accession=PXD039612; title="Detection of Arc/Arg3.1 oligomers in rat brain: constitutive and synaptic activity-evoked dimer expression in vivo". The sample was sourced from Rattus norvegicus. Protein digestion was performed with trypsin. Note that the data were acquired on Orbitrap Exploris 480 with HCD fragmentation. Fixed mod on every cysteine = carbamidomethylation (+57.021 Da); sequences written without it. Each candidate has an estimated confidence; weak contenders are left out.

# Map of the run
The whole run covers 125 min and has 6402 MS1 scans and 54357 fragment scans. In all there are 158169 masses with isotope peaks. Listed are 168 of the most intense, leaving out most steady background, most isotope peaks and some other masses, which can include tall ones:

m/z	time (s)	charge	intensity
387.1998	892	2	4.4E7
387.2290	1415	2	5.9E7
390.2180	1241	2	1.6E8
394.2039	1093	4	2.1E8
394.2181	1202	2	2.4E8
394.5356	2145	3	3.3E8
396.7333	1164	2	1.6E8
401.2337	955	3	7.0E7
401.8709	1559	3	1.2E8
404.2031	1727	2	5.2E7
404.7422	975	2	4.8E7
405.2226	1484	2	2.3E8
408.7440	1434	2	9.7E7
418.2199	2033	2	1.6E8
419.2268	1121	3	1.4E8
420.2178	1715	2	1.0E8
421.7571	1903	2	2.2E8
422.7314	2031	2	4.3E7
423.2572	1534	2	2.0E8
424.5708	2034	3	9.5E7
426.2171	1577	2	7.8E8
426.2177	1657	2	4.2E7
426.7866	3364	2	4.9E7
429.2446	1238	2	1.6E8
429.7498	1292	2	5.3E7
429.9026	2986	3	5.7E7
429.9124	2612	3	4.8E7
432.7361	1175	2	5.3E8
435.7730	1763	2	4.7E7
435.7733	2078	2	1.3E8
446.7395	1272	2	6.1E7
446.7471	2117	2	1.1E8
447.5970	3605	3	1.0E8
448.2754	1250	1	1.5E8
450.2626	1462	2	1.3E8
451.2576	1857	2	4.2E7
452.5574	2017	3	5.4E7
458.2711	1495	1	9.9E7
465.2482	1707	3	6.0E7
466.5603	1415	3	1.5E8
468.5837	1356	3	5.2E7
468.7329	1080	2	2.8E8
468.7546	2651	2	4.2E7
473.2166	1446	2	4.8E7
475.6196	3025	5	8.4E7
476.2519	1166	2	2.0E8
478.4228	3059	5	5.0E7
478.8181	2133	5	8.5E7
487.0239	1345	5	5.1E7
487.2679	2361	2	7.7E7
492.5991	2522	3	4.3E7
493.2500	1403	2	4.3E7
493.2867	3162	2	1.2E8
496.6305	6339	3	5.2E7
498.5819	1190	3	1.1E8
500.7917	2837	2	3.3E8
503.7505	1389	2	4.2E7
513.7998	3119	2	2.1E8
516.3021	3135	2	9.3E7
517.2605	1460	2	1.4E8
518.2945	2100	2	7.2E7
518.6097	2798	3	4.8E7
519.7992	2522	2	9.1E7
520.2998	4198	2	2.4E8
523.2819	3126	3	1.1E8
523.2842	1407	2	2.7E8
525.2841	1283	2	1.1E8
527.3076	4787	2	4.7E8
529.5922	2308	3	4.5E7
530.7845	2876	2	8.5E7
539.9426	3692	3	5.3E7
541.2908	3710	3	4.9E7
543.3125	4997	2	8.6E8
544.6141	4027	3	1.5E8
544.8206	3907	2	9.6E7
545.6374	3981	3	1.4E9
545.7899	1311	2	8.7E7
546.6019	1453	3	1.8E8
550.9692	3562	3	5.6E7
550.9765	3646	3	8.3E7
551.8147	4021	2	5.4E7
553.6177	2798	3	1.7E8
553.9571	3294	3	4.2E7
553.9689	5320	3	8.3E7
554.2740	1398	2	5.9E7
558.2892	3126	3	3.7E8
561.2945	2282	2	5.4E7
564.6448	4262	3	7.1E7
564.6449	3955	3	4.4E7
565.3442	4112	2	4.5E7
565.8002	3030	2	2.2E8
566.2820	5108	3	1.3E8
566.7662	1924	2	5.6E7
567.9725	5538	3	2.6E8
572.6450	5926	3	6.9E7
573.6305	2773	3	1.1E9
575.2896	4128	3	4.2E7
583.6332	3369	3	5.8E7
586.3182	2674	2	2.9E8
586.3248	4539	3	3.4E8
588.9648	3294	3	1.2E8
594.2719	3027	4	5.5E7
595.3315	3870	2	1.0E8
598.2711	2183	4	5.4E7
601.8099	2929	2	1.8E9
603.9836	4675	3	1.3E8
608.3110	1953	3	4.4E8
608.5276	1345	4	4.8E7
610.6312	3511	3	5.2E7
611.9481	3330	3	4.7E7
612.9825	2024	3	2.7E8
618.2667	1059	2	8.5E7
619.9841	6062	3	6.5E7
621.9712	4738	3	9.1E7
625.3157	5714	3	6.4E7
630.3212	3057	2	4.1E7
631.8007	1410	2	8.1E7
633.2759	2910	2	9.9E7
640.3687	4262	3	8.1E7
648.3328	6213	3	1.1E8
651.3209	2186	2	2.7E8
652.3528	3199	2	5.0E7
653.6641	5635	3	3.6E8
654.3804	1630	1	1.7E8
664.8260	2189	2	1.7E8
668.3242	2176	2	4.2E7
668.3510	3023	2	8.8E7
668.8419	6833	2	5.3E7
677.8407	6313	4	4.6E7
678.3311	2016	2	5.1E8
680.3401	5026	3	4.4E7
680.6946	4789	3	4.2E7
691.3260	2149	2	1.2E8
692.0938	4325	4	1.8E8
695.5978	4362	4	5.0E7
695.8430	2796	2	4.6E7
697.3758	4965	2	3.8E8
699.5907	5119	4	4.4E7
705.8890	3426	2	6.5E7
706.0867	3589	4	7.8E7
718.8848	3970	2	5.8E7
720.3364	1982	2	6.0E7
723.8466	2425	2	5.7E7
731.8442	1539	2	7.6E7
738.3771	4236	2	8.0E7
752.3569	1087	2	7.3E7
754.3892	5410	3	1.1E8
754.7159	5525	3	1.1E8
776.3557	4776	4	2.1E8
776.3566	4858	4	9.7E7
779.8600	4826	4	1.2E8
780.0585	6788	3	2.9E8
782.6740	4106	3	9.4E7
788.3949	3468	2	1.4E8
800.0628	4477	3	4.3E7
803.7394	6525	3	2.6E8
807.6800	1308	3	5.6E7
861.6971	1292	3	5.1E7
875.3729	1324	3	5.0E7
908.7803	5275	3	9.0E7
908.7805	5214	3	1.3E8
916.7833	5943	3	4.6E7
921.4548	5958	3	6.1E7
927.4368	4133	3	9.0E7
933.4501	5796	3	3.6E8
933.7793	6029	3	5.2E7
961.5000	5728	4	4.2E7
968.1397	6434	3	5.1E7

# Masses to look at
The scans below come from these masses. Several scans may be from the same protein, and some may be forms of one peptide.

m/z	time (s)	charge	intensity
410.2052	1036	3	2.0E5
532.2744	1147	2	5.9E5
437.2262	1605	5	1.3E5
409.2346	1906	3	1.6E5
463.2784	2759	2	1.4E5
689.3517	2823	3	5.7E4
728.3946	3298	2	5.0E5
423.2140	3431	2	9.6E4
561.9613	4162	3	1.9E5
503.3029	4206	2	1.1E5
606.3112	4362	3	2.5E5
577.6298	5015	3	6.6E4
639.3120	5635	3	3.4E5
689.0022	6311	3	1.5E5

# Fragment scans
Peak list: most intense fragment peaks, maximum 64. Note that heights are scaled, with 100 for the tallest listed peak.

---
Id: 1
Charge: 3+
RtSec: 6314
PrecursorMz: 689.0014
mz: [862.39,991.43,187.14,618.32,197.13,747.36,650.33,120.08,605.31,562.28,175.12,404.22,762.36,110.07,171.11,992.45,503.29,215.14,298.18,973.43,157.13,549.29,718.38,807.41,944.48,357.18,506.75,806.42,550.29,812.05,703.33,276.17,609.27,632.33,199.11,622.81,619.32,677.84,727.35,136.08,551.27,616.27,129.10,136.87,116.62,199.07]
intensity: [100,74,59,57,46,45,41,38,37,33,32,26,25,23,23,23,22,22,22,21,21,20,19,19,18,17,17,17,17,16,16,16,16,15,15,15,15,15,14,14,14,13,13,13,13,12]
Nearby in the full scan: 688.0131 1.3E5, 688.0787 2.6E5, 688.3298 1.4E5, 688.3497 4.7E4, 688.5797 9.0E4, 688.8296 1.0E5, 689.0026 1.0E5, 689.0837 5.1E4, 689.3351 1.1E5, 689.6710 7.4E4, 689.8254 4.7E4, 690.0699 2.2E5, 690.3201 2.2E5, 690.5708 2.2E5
Match: ALLCFLDQLEDEDVQTR (secure)
Protein: Rho family-interacting cell polarization regulator 1 (Ripor1, Q4FZU8)
Peak identities: y1 = 175.12, y2 = 276.17, y3 = 404.22, y4 = 503.29, y5 = 618.32, y6 = 747.36, y7 = 862.39, y8 = 991.43, b5 = 605.31, b6 = 718.38, y8-H2O = 973.43, a2 = 157.13, immonium F = 120.08

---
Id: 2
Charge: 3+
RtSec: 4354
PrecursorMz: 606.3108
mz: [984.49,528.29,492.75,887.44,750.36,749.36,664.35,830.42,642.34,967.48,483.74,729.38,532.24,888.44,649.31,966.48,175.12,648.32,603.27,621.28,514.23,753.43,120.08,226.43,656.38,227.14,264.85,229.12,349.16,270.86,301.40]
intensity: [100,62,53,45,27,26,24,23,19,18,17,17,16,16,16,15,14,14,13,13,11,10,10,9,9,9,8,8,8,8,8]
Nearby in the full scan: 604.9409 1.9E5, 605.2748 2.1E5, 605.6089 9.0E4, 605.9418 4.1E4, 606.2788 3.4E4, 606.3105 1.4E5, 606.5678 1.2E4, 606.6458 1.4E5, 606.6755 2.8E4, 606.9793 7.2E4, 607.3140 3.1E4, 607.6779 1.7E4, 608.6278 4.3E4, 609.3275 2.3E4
Match: IDFSSIAVPGTSNPQQR (secure)
Protein: DNA damage inducible 1 homolog 2 (Ddi2, A0A8I5Y0Y2)
Peak identities: y1 = 175.12, y4 = 528.29, y5 = 642.34, y6 = 729.38, y7 = 830.42, y8 = 887.44, y9 = 984.49, y9^2+ = 492.75, b2 = 229.12, y9-H2O = 966.48, y9-NH3 = 967.48, y9-H2O^2+ = 483.74, b5-H2O = 532.24, immonium F = 120.08

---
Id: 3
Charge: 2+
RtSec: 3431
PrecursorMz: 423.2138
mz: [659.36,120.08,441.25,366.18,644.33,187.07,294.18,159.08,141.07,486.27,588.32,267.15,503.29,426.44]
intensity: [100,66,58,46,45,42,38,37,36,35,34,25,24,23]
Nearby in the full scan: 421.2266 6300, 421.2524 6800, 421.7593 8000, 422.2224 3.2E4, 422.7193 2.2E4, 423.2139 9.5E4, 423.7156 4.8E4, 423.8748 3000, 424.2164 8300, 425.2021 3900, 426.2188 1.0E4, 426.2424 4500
Match: GEAFFFK (secure)
Protein: Matrix metallopeptidase 17 (Mmp17, D3ZXJ0)
Peak identities: y2 = 294.18, y3 = 441.25, y4 = 588.32, y5 = 659.36, b2 = 187.07, a2 = 159.08, int. AFF = 366.18, immonium F = 120.08

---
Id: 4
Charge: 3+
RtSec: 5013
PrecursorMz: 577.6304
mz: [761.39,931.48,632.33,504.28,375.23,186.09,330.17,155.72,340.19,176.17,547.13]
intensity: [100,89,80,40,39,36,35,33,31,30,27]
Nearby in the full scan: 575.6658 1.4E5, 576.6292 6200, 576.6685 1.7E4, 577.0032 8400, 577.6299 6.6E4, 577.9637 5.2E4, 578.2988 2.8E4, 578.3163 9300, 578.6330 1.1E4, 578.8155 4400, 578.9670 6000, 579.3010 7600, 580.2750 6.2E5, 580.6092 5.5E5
Match: GQFPELQGLEQEVTR (probable)
Protein: Rho family-interacting cell polarization regulator 1 (Ripor1, Q4FZU8)
Peak identities: y3 = 375.23, y4 = 504.28, y5 = 632.33, y6 = 761.39, y8 = 931.48, b2 = 186.09, int. PEL = 340.19

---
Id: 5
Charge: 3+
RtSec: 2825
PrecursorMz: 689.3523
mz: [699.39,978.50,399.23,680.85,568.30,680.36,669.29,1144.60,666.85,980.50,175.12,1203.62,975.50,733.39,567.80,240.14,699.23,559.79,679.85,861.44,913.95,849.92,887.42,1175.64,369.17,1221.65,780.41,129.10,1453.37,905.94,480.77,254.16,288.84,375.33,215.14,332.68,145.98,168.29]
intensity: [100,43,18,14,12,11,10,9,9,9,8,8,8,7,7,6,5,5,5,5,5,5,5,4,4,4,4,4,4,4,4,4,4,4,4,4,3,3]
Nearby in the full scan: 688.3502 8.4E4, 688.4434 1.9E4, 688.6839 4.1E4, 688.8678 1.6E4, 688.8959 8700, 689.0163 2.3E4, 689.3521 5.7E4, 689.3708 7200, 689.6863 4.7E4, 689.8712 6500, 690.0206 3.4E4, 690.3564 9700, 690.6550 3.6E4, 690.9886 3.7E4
Match: (pyro)-QKENADPRPSVQFSNLPR (probable)
Protein: DNA damage inducible 1 homolog 2 (Ddi2, A0A8I5Y0Y2)
Peak identities: y1 = 175.12, y6 = 733.39, y7 = 861.44, y8^2+ = 480.77, y10 = 1144.60, y12^2+ = 699.39, y16^2+ = 913.95, b2 = 240.14, b3 = 369.17, b6 = 669.29, y2-H2O = 254.16

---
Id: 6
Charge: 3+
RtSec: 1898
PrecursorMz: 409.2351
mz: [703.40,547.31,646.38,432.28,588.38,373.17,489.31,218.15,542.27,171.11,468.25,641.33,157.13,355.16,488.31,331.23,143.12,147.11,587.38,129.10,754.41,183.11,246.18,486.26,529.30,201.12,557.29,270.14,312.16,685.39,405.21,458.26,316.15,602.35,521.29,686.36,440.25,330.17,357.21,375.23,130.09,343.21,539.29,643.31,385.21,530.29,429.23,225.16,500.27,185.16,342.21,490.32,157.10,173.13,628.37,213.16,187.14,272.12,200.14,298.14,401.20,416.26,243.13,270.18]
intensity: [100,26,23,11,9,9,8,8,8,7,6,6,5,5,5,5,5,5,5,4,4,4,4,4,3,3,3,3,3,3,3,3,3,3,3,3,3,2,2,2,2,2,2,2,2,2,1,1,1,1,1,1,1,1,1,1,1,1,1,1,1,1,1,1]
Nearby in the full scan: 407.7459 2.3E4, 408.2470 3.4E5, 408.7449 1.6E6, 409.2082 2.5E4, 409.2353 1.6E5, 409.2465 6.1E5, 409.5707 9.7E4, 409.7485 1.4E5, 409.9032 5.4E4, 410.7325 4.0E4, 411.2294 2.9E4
Match: ALSSLLVHGNSK (probable)
Protein: Rho family-interacting cell polarization regulator 1 (Ripor1, Q4FZU8)
Peak identities: y1 = 147.11, y4 = 405.21, y5 = 542.27, y6 = 641.33, y7 = 754.41, y10^2+ = 521.29, y1-H2O = 129.10, y1-NH3 = 130.09, a2 = 157.13
Likely co-fragmented peptide: LGVDTIAK (2+, m/z 408.74): b2 = 171.11, y2 = 218.15, b3 = 270.18, y3 = 331.23, b4 = 385.21, y4 = 432.28, b5 = 486.26, y5 = 547.31, y6 = 646.38, y7 = 703.40

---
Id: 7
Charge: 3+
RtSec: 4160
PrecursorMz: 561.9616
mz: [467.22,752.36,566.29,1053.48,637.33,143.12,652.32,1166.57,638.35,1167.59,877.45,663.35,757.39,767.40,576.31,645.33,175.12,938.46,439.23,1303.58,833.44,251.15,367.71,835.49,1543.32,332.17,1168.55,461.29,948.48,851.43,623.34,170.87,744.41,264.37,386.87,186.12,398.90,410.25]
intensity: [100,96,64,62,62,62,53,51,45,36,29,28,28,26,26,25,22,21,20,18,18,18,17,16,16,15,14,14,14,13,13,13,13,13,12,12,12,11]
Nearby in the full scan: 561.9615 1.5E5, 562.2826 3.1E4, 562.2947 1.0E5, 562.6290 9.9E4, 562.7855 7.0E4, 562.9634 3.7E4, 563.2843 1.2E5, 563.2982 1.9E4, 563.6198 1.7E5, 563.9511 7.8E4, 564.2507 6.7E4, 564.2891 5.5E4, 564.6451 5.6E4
Match: GLPLHLDSVDAVYER (secure)
Protein: Matrix metallopeptidase 17 (Mmp17, D3ZXJ0)
Peak identities: y1 = 175.12, y3 = 467.22, y4 = 566.29, y5 = 637.33, y6 = 752.36, y7 = 851.43, y8 = 938.46, y9 = 1053.48, y10 = 1166.57, y11^2+ = 652.32, y13^2+ = 757.39, b8 = 833.44, a2 = 143.12, int. LH = 251.15, int. PLHLD = 576.31, int. PLHLDS = 663.35

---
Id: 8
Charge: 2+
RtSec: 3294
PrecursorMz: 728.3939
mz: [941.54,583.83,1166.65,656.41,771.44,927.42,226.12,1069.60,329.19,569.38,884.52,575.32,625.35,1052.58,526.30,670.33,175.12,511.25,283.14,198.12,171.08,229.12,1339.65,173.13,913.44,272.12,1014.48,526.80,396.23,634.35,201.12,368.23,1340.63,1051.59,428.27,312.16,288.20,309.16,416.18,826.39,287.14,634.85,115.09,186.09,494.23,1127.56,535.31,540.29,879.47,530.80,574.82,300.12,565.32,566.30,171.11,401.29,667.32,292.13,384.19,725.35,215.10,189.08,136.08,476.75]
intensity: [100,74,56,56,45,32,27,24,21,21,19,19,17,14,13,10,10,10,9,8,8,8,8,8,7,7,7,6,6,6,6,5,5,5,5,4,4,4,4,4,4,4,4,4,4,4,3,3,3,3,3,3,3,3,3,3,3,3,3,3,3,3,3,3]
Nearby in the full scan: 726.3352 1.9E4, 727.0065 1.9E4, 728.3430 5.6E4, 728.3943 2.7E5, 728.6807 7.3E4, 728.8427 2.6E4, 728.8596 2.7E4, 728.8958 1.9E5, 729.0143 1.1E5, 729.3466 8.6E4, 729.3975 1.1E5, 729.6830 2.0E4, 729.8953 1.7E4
Match: TSTPQGLDSPALLR (secure)
Protein: DNA damage inducible 1 homolog 2 (Ddi2, A0A8I5Y0Y2)
Peak identities: y1 = 175.12, y2 = 288.20, y3 = 401.29, y5 = 569.38, y6 = 656.41, y7 = 771.44, y8 = 884.52, y9 = 941.54, y10 = 1069.60, y10^2+ = 535.31, y11 = 1166.65, y11^2+ = 583.83, y12^2+ = 634.35, b2 = 189.08, y10-H2O = 1051.59, y10-NH3 = 1052.58, y10-H2O^2+ = 526.30, y11-H2O^2+ = 574.82, y12-H2O^2+ = 625.35, b2-H2O = 171.08, b3-H2O = 272.12, int. GL = 171.11, int. QG = 186.09, int. PQ-CO = 198.12, int. LD-CO = 201.12, int. PQ = 226.12, int. LD = 229.12, int. PQG = 283.14, int. DSP = 300.12, int. PQGL = 396.23, int. PQGLD = 511.25

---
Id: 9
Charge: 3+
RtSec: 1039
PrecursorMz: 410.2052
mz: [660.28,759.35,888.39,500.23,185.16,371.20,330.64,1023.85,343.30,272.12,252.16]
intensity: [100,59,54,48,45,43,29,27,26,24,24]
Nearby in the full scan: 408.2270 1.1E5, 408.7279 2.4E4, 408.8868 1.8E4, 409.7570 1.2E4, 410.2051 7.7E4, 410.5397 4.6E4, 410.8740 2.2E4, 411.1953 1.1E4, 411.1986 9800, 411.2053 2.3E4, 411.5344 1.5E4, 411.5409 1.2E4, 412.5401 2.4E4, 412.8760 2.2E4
Match: VLQEVCEHSK (probable)
Protein: Rho family-interacting cell polarization regulator 1 (Ripor1, Q4FZU8)
Peak identities: y3 = 371.20, y5 = 660.28, y5^2+ = 330.64, y6 = 759.35, y7 = 888.39, a2 = 185.16

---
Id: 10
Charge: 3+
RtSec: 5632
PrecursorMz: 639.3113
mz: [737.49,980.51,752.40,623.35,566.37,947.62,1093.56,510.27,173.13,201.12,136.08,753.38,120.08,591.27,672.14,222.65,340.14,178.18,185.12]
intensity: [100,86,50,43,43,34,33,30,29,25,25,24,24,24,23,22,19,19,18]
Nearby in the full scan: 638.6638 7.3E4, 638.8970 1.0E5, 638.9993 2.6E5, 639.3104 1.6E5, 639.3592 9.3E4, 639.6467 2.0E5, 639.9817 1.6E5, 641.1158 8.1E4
Match: no confident match

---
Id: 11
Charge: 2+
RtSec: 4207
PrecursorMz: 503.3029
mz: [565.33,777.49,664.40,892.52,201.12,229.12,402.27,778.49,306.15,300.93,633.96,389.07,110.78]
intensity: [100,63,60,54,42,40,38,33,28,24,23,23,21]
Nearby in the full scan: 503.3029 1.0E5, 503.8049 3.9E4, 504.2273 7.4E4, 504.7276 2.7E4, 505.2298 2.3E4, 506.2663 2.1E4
Match: LDLVYAALK (secure)
Protein: Rho family-interacting cell polarization regulator 1 (Ripor1, Q4FZU8)
Peak identities: y4 = 402.27, y5 = 565.33, y6 = 664.40, y7 = 777.49, y8 = 892.52, b2 = 229.12, a2 = 201.12, int. YAA = 306.15

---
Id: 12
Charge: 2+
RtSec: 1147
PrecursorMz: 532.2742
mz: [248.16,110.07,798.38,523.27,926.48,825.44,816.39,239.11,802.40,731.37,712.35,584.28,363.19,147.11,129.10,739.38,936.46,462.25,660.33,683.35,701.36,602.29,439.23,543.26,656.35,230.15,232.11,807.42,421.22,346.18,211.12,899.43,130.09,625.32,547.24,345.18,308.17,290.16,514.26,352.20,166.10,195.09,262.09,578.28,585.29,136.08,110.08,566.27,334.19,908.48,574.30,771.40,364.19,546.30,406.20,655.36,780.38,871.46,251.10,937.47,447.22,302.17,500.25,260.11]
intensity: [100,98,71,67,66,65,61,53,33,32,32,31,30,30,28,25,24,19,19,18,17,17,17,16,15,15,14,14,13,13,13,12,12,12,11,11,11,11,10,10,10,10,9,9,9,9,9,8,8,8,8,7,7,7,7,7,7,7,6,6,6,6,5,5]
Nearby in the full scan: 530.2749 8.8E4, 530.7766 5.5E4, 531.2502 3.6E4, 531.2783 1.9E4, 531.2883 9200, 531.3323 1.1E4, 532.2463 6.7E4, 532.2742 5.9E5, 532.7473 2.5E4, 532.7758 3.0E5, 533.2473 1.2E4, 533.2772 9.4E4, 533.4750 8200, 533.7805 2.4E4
Match: HTLSYVDTK (secure)
Protein: Succinate dehydrogenase [ubiquinone] flavoprotein subunit, mitochondrial (Sdha, Q920L2)
Peak identities: y1 = 147.11, y2 = 248.16, y3 = 363.19, y4 = 462.25, y5 = 625.32, y6 = 712.35, y7 = 825.44, y8 = 926.48, b2 = 239.11, b3 = 352.20, b4 = 439.23, b5 = 602.29, b6 = 701.36, b7 = 816.39, y1-H2O = 129.10, y1-NH3 = 130.09, y2-H2O = 230.15, y3-H2O = 345.18, y7-H2O = 807.42, y8-H2O = 908.48, b3-H2O = 334.19, b4-H2O = 421.22, b5-H2O = 584.28, b6-H2O = 683.35, b7-H2O = 798.38, b8-H2O = 899.43, a2 = 211.12, a5 = 574.30, parent-H2O^2+ = 523.27, int. SY = 251.10, int. TLS = 302.17, int. LSY-H2O = 346.18, int. LSY = 364.19, immonium H = 110.07, immonium Y = 136.08

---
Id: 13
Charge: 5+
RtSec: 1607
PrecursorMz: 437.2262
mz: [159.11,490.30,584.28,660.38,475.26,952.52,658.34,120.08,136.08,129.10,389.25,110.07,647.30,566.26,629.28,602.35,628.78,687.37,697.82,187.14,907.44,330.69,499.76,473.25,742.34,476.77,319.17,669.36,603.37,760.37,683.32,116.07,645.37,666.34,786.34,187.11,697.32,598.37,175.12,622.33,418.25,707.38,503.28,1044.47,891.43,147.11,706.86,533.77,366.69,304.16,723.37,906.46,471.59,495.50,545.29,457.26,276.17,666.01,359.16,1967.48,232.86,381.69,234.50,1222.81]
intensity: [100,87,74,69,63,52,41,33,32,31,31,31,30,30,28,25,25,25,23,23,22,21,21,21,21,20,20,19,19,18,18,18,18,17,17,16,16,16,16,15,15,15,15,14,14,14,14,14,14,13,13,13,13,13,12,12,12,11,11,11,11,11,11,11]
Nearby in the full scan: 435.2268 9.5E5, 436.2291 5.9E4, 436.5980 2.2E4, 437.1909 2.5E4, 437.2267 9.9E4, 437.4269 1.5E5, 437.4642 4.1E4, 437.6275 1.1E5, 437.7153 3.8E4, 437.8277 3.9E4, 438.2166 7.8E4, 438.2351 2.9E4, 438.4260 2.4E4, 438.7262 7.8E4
Match: SVDSRPQPPEHPDHLTITR (secure)
Protein: Centrosomal protein 170 (Cep170, A0A0G2K315)
Peak identities: y1 = 175.12, y2 = 276.17, y3 = 389.25, y4 = 490.30, y8 = 952.52, y8^2+ = 476.77, y9^2+ = 545.29, y11^2+ = 658.34, y12^2+ = 706.86, y12^3+ = 471.59, y17^3+ = 666.01, b2 = 187.11, a2 = 159.11, immonium H = 110.07, y17^3+ iso1 = 666.34

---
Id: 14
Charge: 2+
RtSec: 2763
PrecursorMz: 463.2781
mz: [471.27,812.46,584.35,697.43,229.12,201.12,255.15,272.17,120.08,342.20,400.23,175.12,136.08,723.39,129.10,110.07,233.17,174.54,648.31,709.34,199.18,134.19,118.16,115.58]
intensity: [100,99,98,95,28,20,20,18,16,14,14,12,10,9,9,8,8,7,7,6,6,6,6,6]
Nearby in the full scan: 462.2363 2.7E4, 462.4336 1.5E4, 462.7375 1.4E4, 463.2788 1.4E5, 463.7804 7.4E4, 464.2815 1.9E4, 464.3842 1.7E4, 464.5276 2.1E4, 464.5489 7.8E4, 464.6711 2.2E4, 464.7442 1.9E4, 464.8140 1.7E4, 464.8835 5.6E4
Match: IDLLAQPR (secure)
Protein: Centrosomal protein 170 (Cep170, A0A0G2K315)
Peak identities: y1 = 175.12, y2 = 272.17, y3 = 400.23, y4 = 471.27, y5 = 584.35, y6 = 697.43, y7 = 812.46, b2 = 229.12, b3 = 342.20, y2-NH3 = 255.15, a2 = 201.12

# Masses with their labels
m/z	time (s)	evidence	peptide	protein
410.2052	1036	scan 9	VLQEVCEHSK	Ripor1
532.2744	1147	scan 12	HTLSYVDTK	Sdha
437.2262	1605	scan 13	SVDSRPQPPEHPDHLTITR	Cep170
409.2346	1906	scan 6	ALSSLLVHGNSK	Ripor1
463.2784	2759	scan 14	IDLLAQPR	Cep170
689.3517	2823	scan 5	(pyro)-QKENADPRPSVQFSNLPR	Ddi2
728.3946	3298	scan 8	TSTPQGLDSPALLR	Ddi2
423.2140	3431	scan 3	GEAFFFK	Mmp17
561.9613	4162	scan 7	GLPLHLDSVDAVYER	Mmp17
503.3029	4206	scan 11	LDLVYAALK	Ripor1
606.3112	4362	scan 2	IDFSSIAVPGTSNPQQR	Ddi2
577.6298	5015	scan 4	GQFPELQGLEQEVTR	Ripor1
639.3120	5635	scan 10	unknown	-
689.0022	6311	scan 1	ALLCFLDQLEDEDVQTR	Ripor1

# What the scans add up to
- Scans 1, 4, 6, 9 and 11: 5 peptides of Rho family-interacting cell polarization regulator 1 (Ripor1, Q4FZU8). These scans cover residues 74-82, 804-818, 934-943, 1095-1106 and 1128-1144 of its 1217 residues.
- Scans 2, 5 and 8: 3 peptides of DNA damage inducible 1 homolog 2 (Ddi2, A0A8I5Y0Y2). These scans cover residues 76-110 and 126-139 of its 986 residues.
- Scans 3 and 7: 2 peptides of Matrix metallopeptidase 17 (Mmp17, D3ZXJ0). These scans cover residues 353-359 and 386-400 of its 592 residues.
- Scans 13 and 14: 2 peptides of Centrosomal protein 170 (Cep170, A0A0G2K315). These scans cover residues 1199-1206 and 1446-1464 of its 1650 residues.